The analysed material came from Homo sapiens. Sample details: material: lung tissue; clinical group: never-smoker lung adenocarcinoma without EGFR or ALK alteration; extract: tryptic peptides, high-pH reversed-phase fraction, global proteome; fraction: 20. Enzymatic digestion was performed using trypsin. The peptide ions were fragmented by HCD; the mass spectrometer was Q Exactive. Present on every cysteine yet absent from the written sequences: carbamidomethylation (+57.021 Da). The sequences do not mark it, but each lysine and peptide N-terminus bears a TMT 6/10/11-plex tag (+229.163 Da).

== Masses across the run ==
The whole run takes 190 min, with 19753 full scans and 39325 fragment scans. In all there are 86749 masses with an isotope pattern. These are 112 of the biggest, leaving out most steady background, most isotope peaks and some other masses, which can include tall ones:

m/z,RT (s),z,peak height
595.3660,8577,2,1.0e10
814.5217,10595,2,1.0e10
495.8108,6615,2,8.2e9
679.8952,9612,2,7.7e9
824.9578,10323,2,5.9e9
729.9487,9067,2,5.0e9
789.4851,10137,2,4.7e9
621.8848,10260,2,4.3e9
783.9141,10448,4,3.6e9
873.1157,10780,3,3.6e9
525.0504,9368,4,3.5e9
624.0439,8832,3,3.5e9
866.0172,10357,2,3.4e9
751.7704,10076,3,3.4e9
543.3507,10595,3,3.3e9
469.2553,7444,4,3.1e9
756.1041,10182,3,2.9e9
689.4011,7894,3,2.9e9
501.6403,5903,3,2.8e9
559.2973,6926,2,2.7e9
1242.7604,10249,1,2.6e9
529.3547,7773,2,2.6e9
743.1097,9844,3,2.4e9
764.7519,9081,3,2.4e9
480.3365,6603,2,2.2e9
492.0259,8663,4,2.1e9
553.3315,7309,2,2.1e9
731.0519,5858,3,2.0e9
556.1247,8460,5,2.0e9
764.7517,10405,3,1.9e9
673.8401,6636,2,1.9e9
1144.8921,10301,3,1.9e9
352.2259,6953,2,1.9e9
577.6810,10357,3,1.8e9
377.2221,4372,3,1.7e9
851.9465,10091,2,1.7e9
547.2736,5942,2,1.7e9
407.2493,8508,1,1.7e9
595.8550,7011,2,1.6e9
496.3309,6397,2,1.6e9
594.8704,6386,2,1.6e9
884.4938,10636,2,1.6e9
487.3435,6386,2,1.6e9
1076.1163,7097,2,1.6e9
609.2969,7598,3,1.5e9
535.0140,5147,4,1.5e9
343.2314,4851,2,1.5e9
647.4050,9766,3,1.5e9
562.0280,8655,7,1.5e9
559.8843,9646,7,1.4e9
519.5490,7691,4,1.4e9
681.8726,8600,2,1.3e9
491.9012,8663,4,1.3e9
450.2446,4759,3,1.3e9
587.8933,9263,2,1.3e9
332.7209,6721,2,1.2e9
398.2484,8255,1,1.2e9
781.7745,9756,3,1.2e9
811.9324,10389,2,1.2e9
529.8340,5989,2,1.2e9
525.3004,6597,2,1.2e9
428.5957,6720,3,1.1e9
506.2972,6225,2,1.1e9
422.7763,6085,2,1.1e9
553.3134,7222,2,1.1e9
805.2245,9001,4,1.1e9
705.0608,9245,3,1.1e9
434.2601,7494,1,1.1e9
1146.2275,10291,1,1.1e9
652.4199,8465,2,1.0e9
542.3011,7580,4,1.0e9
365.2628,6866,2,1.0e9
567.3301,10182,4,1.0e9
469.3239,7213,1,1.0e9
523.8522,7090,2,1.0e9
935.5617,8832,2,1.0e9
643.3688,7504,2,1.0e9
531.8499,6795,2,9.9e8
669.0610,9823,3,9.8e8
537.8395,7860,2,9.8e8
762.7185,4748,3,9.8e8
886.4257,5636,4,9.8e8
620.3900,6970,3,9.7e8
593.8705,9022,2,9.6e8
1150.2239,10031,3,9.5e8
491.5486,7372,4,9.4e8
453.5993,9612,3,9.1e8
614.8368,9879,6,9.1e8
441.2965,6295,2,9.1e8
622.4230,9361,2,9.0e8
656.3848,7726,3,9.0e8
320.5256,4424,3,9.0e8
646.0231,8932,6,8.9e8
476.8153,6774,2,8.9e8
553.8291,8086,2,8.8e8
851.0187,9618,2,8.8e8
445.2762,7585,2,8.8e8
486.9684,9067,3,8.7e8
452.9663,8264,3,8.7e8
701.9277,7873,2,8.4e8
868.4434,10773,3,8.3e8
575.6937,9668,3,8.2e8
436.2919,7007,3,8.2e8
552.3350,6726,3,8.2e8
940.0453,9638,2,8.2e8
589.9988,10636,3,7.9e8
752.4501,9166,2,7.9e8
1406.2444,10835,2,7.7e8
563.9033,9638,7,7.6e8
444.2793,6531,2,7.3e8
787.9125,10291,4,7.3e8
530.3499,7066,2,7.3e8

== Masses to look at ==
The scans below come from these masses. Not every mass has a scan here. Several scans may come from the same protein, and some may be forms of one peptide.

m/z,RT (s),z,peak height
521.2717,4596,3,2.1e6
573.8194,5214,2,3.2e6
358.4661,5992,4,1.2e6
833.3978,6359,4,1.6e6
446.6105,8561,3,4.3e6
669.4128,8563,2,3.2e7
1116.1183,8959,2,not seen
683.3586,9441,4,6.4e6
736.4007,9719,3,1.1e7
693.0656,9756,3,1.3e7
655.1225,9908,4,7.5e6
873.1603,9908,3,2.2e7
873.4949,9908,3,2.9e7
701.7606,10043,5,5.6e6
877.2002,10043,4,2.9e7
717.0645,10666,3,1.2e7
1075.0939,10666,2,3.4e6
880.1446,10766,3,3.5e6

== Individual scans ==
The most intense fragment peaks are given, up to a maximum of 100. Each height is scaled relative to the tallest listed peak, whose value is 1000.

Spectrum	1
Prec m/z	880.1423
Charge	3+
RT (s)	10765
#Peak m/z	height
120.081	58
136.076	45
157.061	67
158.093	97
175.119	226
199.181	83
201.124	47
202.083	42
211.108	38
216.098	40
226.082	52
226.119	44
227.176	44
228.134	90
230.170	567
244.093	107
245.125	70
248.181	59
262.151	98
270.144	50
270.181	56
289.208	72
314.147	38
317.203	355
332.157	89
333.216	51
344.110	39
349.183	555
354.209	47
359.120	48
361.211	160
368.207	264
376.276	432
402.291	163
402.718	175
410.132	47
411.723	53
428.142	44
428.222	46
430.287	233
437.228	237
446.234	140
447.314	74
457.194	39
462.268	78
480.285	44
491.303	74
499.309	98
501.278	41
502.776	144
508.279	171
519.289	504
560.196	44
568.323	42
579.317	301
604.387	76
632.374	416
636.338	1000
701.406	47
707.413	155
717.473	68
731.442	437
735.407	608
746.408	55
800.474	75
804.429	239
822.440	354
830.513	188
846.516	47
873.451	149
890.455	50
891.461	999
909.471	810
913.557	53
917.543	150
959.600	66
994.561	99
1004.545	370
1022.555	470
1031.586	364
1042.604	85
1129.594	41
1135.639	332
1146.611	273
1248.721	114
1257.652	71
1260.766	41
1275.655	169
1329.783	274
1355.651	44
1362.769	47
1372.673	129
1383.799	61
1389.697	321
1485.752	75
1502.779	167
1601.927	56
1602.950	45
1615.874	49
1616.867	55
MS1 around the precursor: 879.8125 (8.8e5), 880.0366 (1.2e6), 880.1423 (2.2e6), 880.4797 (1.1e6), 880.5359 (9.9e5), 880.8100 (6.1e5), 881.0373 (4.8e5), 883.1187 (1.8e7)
Ranked matches:
1. MFAGVSSIILNEDNSVVLGISSR selected as M+1 (confidence 99%)
Fragment assignments: 120.08 is immonium F | 158.09 is y1-NH3 | 175.12 is y1 | 199.18 is int. II-CO | 201.12 is int. SI | 202.08 is int. NS | 216.10 is int. NE-CO | 226.08 is int. NE-H2O | 227.18 is int. II | 228.13 is int. LN | 230.17 is tag ion | 244.09 is int. NE | 245.13 is y2-NH3 | 262.15 is y2 | 270.18 is int. VLG | 332.16 is y3-NH3 | 333.22 is a1 | 349.18 is y3 | 359.12 is int. NED | 361.21 is b1 | 462.27 is y4 | 480.29 is a2 | 501.28 is y5-H2O | 508.28 is b2 | 519.29 is y5 | 579.32 is b3 | 632.37 is y6 | 636.34 is b4 | 707.41 is a5 | 731.44 is y7 | 735.41 is b5 | 804.43 is b6-H2O | 822.44 is b6 | 830.51 is y8 | 891.46 is b7-H2O | 909.47 is b7 | 917.54 is y9 | 994.56 is a8 | 1004.55 is b8-H2O | 1022.56 is b8 | 1031.59 is y10 | 1129.59 is y11-NH3 | 1135.64 is b9 | 1146.61 is y11 | 1248.72 is b10 | 1257.65 is y12-H2O | 1275.66 is y12 | 1362.77 is b11 | 1372.67 is y13-NH3 | 1389.70 is y13 | 1485.75 is y14-NH3 | 1502.78 is y14 | 1615.87 is y15 | 1616.87 is y15+i

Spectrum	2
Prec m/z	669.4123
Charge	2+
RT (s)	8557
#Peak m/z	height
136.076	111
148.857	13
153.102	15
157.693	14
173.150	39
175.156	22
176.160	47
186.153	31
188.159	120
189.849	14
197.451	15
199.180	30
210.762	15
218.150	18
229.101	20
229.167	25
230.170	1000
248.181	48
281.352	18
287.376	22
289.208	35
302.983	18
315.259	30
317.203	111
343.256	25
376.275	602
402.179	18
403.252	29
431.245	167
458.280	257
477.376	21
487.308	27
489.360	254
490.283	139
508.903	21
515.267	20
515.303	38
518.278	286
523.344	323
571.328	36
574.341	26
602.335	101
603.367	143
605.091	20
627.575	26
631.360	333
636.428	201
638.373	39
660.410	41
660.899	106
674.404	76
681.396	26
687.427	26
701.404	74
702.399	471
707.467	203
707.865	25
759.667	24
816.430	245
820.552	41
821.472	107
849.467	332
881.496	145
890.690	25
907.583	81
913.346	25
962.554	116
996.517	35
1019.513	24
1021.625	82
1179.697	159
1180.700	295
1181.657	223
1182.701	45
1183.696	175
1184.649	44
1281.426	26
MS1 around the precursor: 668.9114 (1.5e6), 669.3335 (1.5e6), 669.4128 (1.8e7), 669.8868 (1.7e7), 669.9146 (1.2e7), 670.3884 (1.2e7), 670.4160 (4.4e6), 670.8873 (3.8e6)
Ranked matches:
1. SNSLAFIK (confidence 99%)
Fragment assignments: 230.17 is tag ion | 289.21 is a1 | 317.20 is b1 | 376.28 is y1 | 403.25 is a2 | 431.25 is b2 | 489.36 is y2 | 490.28 is a3 | 518.28 is b3 | 603.37 is a4 | 631.36 is b4 | 636.43 is y3 | 660.41 is p-H2O^2 | 660.90 is p-NH3^2 | 674.40 is a5 | 702.40 is b5 | 707.47 is y4 | 820.55 is y5 | 821.47 is a6 | 849.47 is b6 | 907.58 is y6 | 962.55 is b7 | 1021.63 is y7

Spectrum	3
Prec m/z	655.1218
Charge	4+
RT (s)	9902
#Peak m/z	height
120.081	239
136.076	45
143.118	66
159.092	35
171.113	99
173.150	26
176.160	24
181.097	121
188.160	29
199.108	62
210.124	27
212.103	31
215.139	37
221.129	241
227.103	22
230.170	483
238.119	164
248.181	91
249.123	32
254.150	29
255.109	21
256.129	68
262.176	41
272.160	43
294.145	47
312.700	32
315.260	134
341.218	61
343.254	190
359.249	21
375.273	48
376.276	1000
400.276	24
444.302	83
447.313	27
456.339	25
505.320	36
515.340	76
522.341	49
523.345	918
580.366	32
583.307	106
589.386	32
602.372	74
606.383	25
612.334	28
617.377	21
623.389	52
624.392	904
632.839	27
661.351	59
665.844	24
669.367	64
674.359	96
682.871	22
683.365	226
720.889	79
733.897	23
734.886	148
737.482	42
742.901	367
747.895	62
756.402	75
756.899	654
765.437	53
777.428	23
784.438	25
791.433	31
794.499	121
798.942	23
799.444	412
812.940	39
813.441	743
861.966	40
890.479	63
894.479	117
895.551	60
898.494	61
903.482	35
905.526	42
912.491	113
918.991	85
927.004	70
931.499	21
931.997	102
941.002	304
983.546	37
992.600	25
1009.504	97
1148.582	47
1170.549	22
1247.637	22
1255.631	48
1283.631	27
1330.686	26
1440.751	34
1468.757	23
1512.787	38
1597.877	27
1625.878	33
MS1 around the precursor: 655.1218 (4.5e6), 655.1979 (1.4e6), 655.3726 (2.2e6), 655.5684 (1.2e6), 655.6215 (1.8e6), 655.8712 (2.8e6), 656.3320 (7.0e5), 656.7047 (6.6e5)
Ranked matches:
1. ITASYEDRVTFLPTGITFK (confidence 99%)
Fragment assignments: 120.08 is immonium F | 136.08 is immonium Y | 143.12 is int. GI-CO | 171.11 is int. GI | 181.10 is int. PT-H2O | 199.11 is int. PT | 215.14 is int. IT | 221.13 is int. TF-CO | 230.17 is tag ion | 238.12 is int. PTG-H2O | 249.12 is int. TF | 254.15 is int. TGI-H2O | 256.13 is int. PTG | 262.18 is y2^2 | 272.16 is int. TGI | 312.70 is y3^2 | 315.26 is a1 | 343.25 is b1 | 359.25 is y1-NH3 | 376.28 is y1 | 444.30 is b2 | 515.34 is b3 | 523.35 is y2 | 583.31 is b8^2 | 602.37 is b4 | 606.38 is y3-H2O | 624.39 is y3 | 632.84 is b9^2 | 674.36 is b10-H2O^2 | 683.37 is b10^2 | 737.48 is y4 | 747.90 is b11-H2O^2 | 756.90 is b11^2 | 765.44 is b5 | 794.50 is y5 | 813.44 is b12^2 | 861.97 is b13^2 | 894.48 is b6 | 895.55 is y6 | 903.48 is b14-H2O^2 | 912.49 is b14^2 | 932.00 is b15-H2O^2 | 941.00 is b15^2 | 992.60 is y7 | 1009.50 is b7 | 1148.58 is b8-NH3 | 1247.64 is b9-NH3 | 1512.79 is b11 | 1597.88 is a12 | 1625.88 is b12

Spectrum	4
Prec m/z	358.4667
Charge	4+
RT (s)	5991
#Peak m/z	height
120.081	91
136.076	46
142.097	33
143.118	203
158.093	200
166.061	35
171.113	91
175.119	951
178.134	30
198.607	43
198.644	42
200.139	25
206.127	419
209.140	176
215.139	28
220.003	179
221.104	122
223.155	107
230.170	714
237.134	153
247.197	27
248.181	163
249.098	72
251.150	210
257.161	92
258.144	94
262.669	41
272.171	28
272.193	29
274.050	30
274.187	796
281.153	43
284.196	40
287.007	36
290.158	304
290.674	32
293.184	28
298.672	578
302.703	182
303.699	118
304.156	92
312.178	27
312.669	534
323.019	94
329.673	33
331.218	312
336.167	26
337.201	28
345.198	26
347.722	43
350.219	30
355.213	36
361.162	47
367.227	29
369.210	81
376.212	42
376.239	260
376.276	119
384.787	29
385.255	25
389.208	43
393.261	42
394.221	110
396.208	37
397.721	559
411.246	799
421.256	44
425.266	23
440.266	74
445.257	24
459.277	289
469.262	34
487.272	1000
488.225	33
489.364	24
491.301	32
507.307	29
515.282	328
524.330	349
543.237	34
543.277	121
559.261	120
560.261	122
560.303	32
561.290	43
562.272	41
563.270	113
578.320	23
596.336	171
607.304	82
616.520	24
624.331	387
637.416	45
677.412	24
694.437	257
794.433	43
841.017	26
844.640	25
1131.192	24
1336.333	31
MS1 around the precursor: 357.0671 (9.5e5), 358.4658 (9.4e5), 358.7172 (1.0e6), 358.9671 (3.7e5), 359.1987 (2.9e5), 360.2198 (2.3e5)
Ranked matches:
1. EQHLGLLHVR (confidence 99%)
Fragment assignments: 143.12 is int. LG-CO | 158.09 is y1-NH3 | 171.11 is int. LG | 175.12 is y1 | 206.13 is y3^2 | 209.14 is int. HV-CO | 223.16 is int. HL-CO | 230.17 is tag ion | 237.13 is int. HV | 251.15 is int. HL | 257.16 is y2-NH3 | 262.67 is y4^2 | 274.19 is y2 | 284.20 is int. LGL | 304.16 is b3-NH3^2 | 312.67 is b3^2 | 331.22 is a1 | 347.72 is y6^2 | 350.22 is int. LHV | 369.21 is b4^2 | 389.21 is b5-NH3^2 | 394.22 is y3-NH3 | 397.72 is b5^2 | 411.25 is y3 | 421.26 is int. HLGL | 445.26 is b6-H2O^2 | 459.28 is a2 | 469.26 is b2-H2O | 487.27 is b2 | 507.31 is y4-NH3 | 524.33 is y4 | 596.34 is a3 | 607.30 is b3-NH3 | 624.33 is b3 | 637.42 is y5 | 677.41 is y6-NH3 | 694.44 is y6 | 794.43 is b5

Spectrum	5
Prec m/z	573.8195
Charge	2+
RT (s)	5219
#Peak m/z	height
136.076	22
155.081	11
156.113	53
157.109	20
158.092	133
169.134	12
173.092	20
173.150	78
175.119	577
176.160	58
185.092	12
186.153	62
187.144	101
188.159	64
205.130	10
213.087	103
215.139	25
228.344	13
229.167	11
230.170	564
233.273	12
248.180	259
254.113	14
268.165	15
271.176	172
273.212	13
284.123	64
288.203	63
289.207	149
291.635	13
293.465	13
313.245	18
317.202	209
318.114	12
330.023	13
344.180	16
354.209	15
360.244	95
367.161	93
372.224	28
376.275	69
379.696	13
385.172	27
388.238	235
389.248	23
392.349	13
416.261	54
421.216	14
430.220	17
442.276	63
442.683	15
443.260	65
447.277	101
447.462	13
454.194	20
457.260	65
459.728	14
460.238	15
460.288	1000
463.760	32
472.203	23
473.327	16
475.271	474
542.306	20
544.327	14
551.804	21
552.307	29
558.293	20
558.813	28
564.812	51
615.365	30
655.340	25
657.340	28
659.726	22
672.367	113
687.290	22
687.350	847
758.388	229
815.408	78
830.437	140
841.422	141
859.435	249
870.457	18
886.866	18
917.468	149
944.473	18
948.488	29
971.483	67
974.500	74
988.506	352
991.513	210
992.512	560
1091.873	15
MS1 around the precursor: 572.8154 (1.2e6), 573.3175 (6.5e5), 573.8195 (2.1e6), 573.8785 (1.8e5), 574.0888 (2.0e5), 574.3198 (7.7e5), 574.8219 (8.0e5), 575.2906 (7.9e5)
Ranked matches:
1. SASPDATIR (confidence 99%)
Fragment assignments: 155.08 is int. AT-H2O | 157.11 is y1-H2O | 158.09 is y1-NH3 | 173.09 is int. AT | 175.12 is y1 | 185.09 is int. SP | 187.14 is int. TI-CO | 213.09 is int. PD | 215.14 is int. TI | 230.17 is tag ion | 271.18 is y2-NH3 | 284.12 is int. PDA | 288.20 is y2 | 289.21 is a1 | 317.20 is b1 | 360.24 is a2 | 372.22 is y3-NH3 | 385.17 is int. PDAT | 388.24 is b2 | 389.25 is y3 | 442.28 is y4-H2O | 443.26 is y4-NH3 | 447.28 is a3 | 457.26 is b3-H2O | 460.29 is y4 | 475.27 is b3 | 558.29 is y5-NH3 | 564.81 is p-H2O^2 | 655.34 is y6-NH3 | 672.37 is y6 | 687.35 is b5 | 758.39 is b6 | 830.44 is y8 | 841.42 is b7-H2O | 859.44 is b7

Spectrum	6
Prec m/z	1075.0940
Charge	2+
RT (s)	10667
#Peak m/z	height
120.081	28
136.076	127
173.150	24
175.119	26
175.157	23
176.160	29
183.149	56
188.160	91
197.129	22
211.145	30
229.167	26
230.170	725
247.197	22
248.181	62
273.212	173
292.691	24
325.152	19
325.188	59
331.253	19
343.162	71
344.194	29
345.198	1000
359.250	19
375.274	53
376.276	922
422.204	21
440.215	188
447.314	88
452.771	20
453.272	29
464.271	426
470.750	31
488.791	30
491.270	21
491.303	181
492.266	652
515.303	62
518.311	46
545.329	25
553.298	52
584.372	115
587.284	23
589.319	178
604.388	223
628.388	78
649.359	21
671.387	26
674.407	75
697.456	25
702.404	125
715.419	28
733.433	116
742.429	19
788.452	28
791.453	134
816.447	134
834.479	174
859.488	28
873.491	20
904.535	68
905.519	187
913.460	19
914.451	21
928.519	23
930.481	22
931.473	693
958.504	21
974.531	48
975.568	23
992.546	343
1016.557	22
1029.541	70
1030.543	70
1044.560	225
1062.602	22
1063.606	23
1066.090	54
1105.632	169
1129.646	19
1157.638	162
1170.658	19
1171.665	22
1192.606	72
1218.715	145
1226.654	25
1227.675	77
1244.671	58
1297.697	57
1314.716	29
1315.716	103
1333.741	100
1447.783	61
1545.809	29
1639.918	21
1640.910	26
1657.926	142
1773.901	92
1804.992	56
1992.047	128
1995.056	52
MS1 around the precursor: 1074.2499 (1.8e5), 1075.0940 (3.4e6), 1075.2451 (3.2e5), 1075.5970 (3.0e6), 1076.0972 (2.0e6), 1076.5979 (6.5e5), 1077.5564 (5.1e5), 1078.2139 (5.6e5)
Ranked matches:
1. DFPLNDLLSATELDK (confidence 99%)
Fragment assignments: 120.08 is immonium F | 183.15 is int. PL-CO | 211.15 is int. PL | 230.17 is tag ion | 325.19 is int. PLN | 343.16 is int. LND | 345.20 is b1 | 359.25 is y1-NH3 | 376.28 is y1 | 440.22 is int. PLND | 464.27 is a2 | 491.30 is y2 | 492.27 is b2 | 553.30 is int. PLNDL | 589.32 is b3 | 604.39 is y3 | 674.41 is a4 | 702.40 is b4 | 715.42 is y4-H2O | 733.43 is y4 | 788.45 is a5 | 816.45 is b5 | 834.48 is y5 | 905.52 is y6 | 913.46 is b6-H2O | 914.45 is b6-NH3 | 931.47 is b6 | 974.53 is y7-H2O | 992.55 is y7 | 1016.56 is a7 | 1044.56 is b7 | 1066.09 is p-H2O^2 | 1105.63 is y8 | 1129.65 is a8 | 1157.64 is b8 | 1218.72 is y9 | 1226.65 is b9-H2O | 1244.67 is b9 | 1297.70 is b10-H2O | 1315.72 is b10 | 1333.74 is y10 | 1447.78 is y11 | 1545.81 is b12 | 1639.92 is y13-H2O | 1640.91 is y13-NH3 | 1657.93 is y13 | 1773.90 is b14 | 1804.99 is y14

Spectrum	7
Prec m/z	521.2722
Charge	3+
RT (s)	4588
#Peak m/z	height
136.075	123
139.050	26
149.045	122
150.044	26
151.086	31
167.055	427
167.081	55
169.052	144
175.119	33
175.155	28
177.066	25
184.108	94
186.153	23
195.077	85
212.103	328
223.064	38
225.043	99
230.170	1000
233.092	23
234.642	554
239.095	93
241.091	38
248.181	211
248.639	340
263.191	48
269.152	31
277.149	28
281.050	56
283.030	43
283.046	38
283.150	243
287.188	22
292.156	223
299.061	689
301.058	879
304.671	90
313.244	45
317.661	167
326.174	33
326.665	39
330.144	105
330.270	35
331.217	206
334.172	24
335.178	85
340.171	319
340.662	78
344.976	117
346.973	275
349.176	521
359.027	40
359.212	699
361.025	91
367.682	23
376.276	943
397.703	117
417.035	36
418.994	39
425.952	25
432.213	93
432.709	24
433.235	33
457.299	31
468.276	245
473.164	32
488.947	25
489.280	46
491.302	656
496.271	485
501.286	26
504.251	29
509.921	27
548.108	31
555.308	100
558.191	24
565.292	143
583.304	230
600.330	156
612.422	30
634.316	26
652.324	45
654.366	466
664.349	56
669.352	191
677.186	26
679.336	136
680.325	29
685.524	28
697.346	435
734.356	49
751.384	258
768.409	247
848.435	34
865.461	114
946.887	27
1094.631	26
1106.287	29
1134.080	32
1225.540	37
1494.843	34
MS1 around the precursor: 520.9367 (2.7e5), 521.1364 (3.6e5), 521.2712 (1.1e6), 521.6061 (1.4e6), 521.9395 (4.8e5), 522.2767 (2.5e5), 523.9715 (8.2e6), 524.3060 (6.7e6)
Ranked matches:
1. EHSNPNYDK (confidence 99%)
Fragment assignments: 136.08 is immonium Y | 184.11 is int. NP-CO | 212.10 is int. NP | 230.17 is tag ion | 248.64 is b2^2 | 283.15 is b3-H2O^2 | 292.16 is b3^2 | 331.22 is a1 | 340.17 is b4-H2O^2 | 340.66 is b4-NH3^2 | 349.18 is b4^2 | 359.21 is b1 | 376.28 is y1 | 397.70 is b5^2 | 433.24 is y5^2 | 468.28 is a2 | 491.30 is y2 | 496.27 is b2 | 555.31 is a3 | 565.29 is b3-H2O | 583.30 is b3 | 654.37 is y3 | 669.35 is a4 | 679.34 is b4-H2O | 680.33 is b4-NH3 | 697.35 is b4 | 751.38 is y4-NH3 | 768.41 is y4 | 848.44 is y5-NH3 | 865.46 is y5

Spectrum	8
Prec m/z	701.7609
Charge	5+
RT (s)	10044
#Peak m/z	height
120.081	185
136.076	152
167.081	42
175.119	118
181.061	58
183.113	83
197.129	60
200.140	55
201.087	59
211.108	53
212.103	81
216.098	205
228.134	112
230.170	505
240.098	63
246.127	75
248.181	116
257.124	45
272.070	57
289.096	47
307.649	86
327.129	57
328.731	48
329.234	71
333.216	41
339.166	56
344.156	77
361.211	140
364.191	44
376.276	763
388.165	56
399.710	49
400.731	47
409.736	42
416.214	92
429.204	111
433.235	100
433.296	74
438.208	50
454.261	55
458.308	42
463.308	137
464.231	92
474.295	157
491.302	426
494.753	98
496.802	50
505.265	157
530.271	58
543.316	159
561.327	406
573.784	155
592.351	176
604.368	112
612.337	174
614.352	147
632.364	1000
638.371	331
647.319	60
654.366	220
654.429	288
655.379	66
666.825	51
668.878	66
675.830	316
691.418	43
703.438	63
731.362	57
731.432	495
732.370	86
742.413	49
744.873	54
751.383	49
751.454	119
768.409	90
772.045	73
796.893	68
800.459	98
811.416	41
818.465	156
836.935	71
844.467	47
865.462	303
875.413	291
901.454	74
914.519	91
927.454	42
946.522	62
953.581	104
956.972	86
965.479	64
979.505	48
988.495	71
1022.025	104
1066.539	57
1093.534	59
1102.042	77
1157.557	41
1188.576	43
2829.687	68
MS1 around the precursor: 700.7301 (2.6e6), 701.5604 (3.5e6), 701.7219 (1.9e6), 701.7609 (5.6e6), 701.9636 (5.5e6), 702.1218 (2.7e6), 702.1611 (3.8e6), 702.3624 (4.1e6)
Ranked matches:
1. MLSAVSQQVQCIQEALREHSNPNYDK selected as M+1 (confidence 98%)
Fragment assignments: 136.08 is immonium Y | 200.14 is int. QV-CO | 201.09 is int. EA | 212.10 is int. NP | 216.10 is int. SQ | 228.13 is int. QV | 230.17 is tag ion | 257.12 is int. QQ | 289.10 is int. QC | 333.22 is a1 | 344.16 is int. SQQ | 361.21 is b1 | 376.28 is y1 | 388.17 is int. VQC | 433.24 is y5^2 | 474.30 is b2 | 491.30 is y2 | 543.32 is b3-H2O | 561.33 is b3 | 604.37 is a4 | 614.35 is b4-H2O | 632.36 is b4 | 654.37 is y3 | 666.83 is y9^2 | 703.44 is a5 | 731.43 is b5 | 744.87 is y10^2 | 751.38 is y4-NH3 | 768.41 is y4 | 800.46 is b6-H2O | 818.47 is b6 | 836.94 is y12^2 | 865.46 is y5 | 901.45 is y13^2 | 946.52 is b7 | 956.97 is y14-NH3^2 | 965.48 is y14^2 | 979.51 is y6 | 1022.03 is y15^2 | 1066.54 is y7 | 1093.53 is y16-NH3^2 | 1102.04 is y16^2 | 1157.56 is y17-NH3^2

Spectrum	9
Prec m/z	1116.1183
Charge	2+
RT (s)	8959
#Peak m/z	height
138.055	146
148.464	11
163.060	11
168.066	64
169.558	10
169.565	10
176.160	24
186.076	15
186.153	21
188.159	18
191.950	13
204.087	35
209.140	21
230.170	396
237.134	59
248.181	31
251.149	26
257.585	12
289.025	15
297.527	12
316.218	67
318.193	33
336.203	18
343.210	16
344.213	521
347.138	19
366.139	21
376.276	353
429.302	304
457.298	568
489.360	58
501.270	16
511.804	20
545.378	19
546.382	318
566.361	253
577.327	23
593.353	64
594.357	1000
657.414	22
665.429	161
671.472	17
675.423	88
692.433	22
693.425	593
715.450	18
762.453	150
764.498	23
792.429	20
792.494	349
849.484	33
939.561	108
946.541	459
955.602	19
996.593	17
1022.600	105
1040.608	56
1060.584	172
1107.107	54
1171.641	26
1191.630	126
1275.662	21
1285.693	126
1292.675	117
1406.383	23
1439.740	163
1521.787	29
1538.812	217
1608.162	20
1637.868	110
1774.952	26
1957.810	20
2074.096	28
Ranked matches:
1. NLHVVFTMNPSSEGLK (confidence 99%)
Fragment assignments: 209.14 is int. HV-CO | 230.17 is tag ion | 237.13 is int. HV | 251.15 is int. LH | 316.22 is a1 | 336.20 is int. HVV | 344.21 is b1 | 347.14 is int. TMN | 376.28 is y1 | 429.30 is a2 | 457.30 is b2 | 489.36 is y2 | 546.38 is y3 | 566.36 is a3 | 577.33 is b3-NH3 | 594.36 is b3 | 657.41 is y4-H2O | 665.43 is a4 | 675.42 is y4 | 693.43 is b4 | 762.45 is y5 | 764.50 is a5 | 792.49 is b5 | 849.48 is y6 | 939.56 is b6 | 946.54 is y7 | 1022.60 is b7-H2O | 1040.61 is b7 | 1060.58 is y8 | 1107.11 is p-H2O^2 | 1171.64 is b8 | 1191.63 is y9 | 1285.69 is b9 | 1292.68 is y10 | 1439.74 is y11 | 1521.79 is y12-NH3 | 1538.81 is y12 | 1637.87 is y13 | 1774.95 is y14

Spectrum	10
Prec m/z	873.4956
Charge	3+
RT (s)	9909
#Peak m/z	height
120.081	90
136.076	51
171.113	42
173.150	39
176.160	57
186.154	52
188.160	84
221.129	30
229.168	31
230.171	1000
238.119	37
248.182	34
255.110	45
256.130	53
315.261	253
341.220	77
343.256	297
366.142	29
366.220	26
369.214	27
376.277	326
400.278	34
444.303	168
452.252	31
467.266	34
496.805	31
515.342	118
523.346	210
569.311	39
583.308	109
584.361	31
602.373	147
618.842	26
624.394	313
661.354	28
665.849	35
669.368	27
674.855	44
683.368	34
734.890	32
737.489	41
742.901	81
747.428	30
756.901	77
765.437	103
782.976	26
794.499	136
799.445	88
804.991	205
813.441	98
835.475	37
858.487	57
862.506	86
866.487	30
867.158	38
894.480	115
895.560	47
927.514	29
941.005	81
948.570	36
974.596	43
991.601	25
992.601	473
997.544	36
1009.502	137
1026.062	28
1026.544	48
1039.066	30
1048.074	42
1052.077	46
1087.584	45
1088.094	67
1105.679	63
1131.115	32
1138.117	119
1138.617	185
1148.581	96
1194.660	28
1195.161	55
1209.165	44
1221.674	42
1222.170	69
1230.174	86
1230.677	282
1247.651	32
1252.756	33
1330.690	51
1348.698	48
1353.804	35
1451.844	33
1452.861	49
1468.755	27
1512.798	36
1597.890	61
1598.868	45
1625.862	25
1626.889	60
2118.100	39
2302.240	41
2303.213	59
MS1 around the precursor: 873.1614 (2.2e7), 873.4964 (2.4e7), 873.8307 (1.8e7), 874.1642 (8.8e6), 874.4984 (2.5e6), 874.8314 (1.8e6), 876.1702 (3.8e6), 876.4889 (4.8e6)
Ranked matches:
1. ITASYEDRVTFLPTGITFK selected as M+1 (confidence 99%)
Fragment assignments: 120.08 is immonium F | 136.08 is immonium Y | 171.11 is int. GI | 230.17 is tag ion | 238.12 is int. PTG-H2O | 256.13 is int. PTG | 315.26 is a1 | 343.26 is b1 | 369.21 is int. LPTG | 376.28 is y1 | 444.30 is b2 | 496.81 is y7^2 | 515.34 is b3 | 523.35 is y2 | 583.31 is b8^2 | 584.36 is b4-H2O | 602.37 is b4 | 624.39 is y3 | 674.86 is b10-NH3^2 | 683.37 is b10^2 | 747.43 is b5-H2O | 756.90 is b11^2 | 765.44 is b5 | 794.50 is y5 | 804.99 is y12^2 | 813.44 is b12^2 | 862.51 is y13^2 | 866.49 is a6 | 867.16 is p-H2O^3 | 894.48 is b6 | 941.01 is b15^2 | 974.60 is y7-H2O | 992.60 is y7 | 997.54 is b16^2 | 1009.50 is b7 | 1039.07 is b17-H2O^2 | 1048.07 is b17^2 | 1052.08 is y16^2 | 1087.58 is y17^2 | 1088.09 is y17^2+i | 1105.68 is y8 | 1138.12 is y18^2 | 1138.62 is y18^2+i | 1148.58 is b8-NH3 | 1247.65 is b9-NH3 | 1252.76 is y9 | 1348.70 is b10-NH3 | 1353.80 is y10 | 1452.86 is y11 | 1512.80 is b11

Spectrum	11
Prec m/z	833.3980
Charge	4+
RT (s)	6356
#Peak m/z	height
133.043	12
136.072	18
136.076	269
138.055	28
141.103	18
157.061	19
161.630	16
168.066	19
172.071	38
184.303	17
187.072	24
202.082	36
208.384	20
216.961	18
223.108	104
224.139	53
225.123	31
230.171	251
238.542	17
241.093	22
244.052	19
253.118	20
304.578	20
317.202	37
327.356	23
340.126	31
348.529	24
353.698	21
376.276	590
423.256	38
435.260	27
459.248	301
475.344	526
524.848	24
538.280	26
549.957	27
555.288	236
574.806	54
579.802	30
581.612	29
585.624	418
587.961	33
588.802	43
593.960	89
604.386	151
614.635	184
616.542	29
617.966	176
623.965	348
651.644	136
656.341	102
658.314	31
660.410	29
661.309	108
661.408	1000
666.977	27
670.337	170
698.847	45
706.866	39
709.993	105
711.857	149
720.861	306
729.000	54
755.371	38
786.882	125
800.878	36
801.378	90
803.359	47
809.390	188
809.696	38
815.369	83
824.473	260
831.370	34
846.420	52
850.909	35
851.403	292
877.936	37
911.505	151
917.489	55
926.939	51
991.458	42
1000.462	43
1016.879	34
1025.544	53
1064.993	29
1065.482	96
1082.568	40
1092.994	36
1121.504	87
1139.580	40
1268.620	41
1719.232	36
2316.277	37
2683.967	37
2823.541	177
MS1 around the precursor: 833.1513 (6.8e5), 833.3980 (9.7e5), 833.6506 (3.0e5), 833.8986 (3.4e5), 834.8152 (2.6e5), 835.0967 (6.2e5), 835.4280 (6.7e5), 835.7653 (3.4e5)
Ranked matches:
1. SVTREDTGTYTCM(+15.99)VSEEGGNSYGEVK (confidence 90%)
Fragment assignments: 133.04 is immonium C(cam) | 136.08 is immonium Y | 172.07 is int. GN | 187.07 is int. EG | 202.08 is int. NS | 230.17 is tag ion | 317.20 is b1 | 376.28 is y1 | 459.25 is b6^2 | 475.34 is y2 | 538.28 is b8^2 | 579.80 is b9-H2O^2 | 588.80 is b9^2 | 604.39 is y3 | 661.41 is y4 | 670.34 is b10^2 | 711.86 is b11-H2O^2 | 720.86 is b11^2 | 800.88 is b12^2 | 824.47 is y5 | 911.51 is y6 | 917.49 is b6 | 1025.54 is y7 | 1082.57 is y8 | 1139.58 is y9 | 1268.62 is y10

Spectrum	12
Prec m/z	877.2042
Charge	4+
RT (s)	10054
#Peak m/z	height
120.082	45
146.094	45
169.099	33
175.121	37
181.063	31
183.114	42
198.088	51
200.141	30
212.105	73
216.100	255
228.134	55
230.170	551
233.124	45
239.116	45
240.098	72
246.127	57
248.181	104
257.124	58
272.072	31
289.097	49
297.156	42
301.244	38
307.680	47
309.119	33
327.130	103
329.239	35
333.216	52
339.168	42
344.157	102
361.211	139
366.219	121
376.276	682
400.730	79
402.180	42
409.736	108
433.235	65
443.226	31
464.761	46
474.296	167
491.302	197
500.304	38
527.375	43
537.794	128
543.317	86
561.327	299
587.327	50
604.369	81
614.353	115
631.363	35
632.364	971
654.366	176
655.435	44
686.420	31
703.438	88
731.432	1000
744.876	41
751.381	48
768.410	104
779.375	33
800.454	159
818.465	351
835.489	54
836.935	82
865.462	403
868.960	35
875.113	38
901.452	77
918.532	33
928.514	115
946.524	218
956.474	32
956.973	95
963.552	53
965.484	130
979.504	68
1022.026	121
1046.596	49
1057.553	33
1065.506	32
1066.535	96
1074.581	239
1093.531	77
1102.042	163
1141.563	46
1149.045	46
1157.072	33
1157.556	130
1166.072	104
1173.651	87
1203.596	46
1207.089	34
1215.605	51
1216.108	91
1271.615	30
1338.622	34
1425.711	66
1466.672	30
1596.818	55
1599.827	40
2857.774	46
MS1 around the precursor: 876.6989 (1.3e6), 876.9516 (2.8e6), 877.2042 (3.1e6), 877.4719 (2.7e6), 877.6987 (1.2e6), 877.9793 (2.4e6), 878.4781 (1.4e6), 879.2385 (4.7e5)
Ranked matches:
1. MLSAVSQQVQCIQEALREHSNPNYDK selected as M+2 (confidence 99%)
Fragment assignments: 198.09 is int. SQ-H2O | 200.14 is int. QV-CO | 212.11 is int. NP | 216.10 is int. SQ | 228.13 is int. QV | 230.17 is tag ion | 257.12 is int. QQ | 289.10 is int. QC | 333.22 is a1 | 344.16 is int. SQQ | 361.21 is b1 | 376.28 is y1 | 402.18 is int. QCI | 433.24 is y5^2 | 443.23 is int. VSQQ | 474.30 is b2 | 491.30 is y2 | 543.32 is b3-H2O | 561.33 is b3 | 604.37 is a4 | 614.35 is b4-H2O | 632.36 is b4 | 654.37 is y3 | 703.44 is a5 | 731.43 is b5 | 744.88 is y10^2 | 751.38 is y4-NH3 | 768.41 is y4 | 800.45 is b6-H2O | 818.47 is b6 | 836.94 is y12^2 | 865.46 is y5 | 901.45 is y13^2 | 918.53 is a7 | 928.51 is b7-H2O | 946.52 is b7 | 956.47 is y14-H2O^2 | 956.97 is y14-NH3^2 | 965.48 is y14^2 | 979.50 is y6 | 1022.03 is y15^2 | 1057.55 is b8-NH3 | 1066.54 is y7 | 1074.58 is b8 | 1093.53 is y16-NH3^2 | 1102.04 is y16^2 | 1157.07 is y17-H2O^2 | 1157.56 is y17-NH3^2 | 1166.07 is y17^2 | 1173.65 is b9 | 1203.60 is y8 | 1207.09 is y18-NH3^2 | 1215.61 is y18^2 | 1216.11 is y18^2+i | 1425.71 is b23^2

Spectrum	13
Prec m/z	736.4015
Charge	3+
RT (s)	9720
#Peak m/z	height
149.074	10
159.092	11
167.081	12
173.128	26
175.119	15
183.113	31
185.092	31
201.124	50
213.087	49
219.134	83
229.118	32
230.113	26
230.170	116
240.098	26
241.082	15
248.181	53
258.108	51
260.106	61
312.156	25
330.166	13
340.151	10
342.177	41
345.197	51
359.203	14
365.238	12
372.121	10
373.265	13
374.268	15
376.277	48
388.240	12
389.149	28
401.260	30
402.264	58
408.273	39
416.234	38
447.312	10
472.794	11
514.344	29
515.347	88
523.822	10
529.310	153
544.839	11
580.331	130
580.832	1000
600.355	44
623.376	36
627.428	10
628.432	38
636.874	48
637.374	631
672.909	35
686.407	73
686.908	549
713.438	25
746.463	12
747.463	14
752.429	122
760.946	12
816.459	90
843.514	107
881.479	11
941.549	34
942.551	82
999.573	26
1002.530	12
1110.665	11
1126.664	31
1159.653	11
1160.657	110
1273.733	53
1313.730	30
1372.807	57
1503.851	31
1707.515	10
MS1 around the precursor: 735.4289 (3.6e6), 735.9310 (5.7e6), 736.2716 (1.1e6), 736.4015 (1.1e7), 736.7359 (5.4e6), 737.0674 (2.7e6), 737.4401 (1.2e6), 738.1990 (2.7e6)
Ranked matches:
1. KVEETDIVMQEVETV (confidence 99%)
Fragment assignments: 201.12 is y2-H2O | 219.13 is y2 | 229.12 is int. VE | 230.11 is int. QE-CO | 230.17 is tag ion | 240.10 is int. QE-H2O | 258.11 is int. QE | 260.11 is int. MQ | 330.17 is y3-H2O | 389.15 is int. MQE | 408.27 is b3^2 | 472.79 is b4^2 | 580.83 is b6^2 | 637.37 is b7^2 | 686.91 is b8^2 | 752.43 is b9^2 | 816.46 is b10^2 | 1160.66 is b6 | 1273.73 is b7 | 1372.81 is b8 | 1503.85 is b9

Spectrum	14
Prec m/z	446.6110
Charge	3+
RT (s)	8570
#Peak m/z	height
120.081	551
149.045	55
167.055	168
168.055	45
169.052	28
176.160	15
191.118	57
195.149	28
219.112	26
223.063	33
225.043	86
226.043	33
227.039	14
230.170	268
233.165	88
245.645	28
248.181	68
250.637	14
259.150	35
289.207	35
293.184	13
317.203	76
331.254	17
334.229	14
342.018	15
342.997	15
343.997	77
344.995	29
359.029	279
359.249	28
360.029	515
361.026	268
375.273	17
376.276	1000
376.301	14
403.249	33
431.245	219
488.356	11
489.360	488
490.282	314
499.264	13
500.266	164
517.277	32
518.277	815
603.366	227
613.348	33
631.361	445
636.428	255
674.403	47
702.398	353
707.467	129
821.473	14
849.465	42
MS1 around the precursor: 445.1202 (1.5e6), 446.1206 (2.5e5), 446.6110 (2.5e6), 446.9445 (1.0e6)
The same neutral mass as scan 2, in a different charge state and at about the same time. The peaks in common include scan 2's b3, b4, b5, b6, y1, y2, y3 and y4.
Ranked matches:
1. SNSLAFIK (confidence 99%)
Fragment assignments: 120.08 is immonium F | 191.12 is int. AF-CO | 219.11 is int. AF | 230.17 is tag ion | 289.21 is a1 | 317.20 is b1 | 359.25 is y1-NH3 | 376.28 is y1 | 403.25 is a2 | 431.25 is b2 | 489.36 is y2 | 490.28 is a3 | 500.27 is b3-H2O | 518.28 is b3 | 603.37 is a4 | 613.35 is b4-H2O | 631.36 is b4 | 636.43 is y3 | 674.40 is a5 | 702.40 is b5 | 707.47 is y4 | 821.47 is a6 | 849.47 is b6

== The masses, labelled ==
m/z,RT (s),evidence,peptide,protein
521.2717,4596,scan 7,EHSNPNYDK,DYNC1H1
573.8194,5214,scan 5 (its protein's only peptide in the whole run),SASPDATIR,PRPF19 (rests on one peptide)
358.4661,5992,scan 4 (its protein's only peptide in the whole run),EQHLGLLHVR,MACF1 (rests on one peptide)
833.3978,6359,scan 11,SVTREDTGTYTCM(+15.99)VSEEGGNSYGEVK,F11R
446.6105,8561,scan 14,SNSLAFIK,DYNC1H1
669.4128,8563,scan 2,SNSLAFIK,DYNC1H1
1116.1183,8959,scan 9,NLHVVFTMNPSSEGLK,DYNC1H1
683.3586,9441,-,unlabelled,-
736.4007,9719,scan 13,KVEETDIVMQEVETV,DYNC1H1
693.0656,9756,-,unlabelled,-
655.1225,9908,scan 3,ITASYEDRVTFLPTGITFK,F11R
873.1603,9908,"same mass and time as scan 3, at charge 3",ITASYEDRVTFLPTGITFK,F11R
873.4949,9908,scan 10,ITASYEDRVTFLPTGITFK selected as M+1,F11R
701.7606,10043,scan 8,MLSAVSQQVQCIQEALREHSNPNYDK selected as M+1,DYNC1H1
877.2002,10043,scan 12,MLSAVSQQVQCIQEALREHSNPNYDK selected as M+2,DYNC1H1
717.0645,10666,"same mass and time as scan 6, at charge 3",DFPLNDLLSATELDK,DYNC1H1
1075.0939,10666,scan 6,DFPLNDLLSATELDK,DYNC1H1
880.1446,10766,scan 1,MFAGVSSIILNEDNSVVLGISSR selected as M+1,DYNC1H1

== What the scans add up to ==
- Scans 1, 2, 6, 7, 8, 9, 12, 13 and 14: 7 peptides of Cytoplasmic dynein 1 heavy chain 1 (DYNC1H1, Q14204). These scans cover residues 113-120, 338-352, 1657-1679, 1967-1992, 3061-3076 and 3783-3797 of its 4646 residues.
- Scans 3, 10 and 11: 2 peptides of Junctional adhesion molecule A (F11R, Q9Y624). These scans cover residues 79-123 of its 299 residues.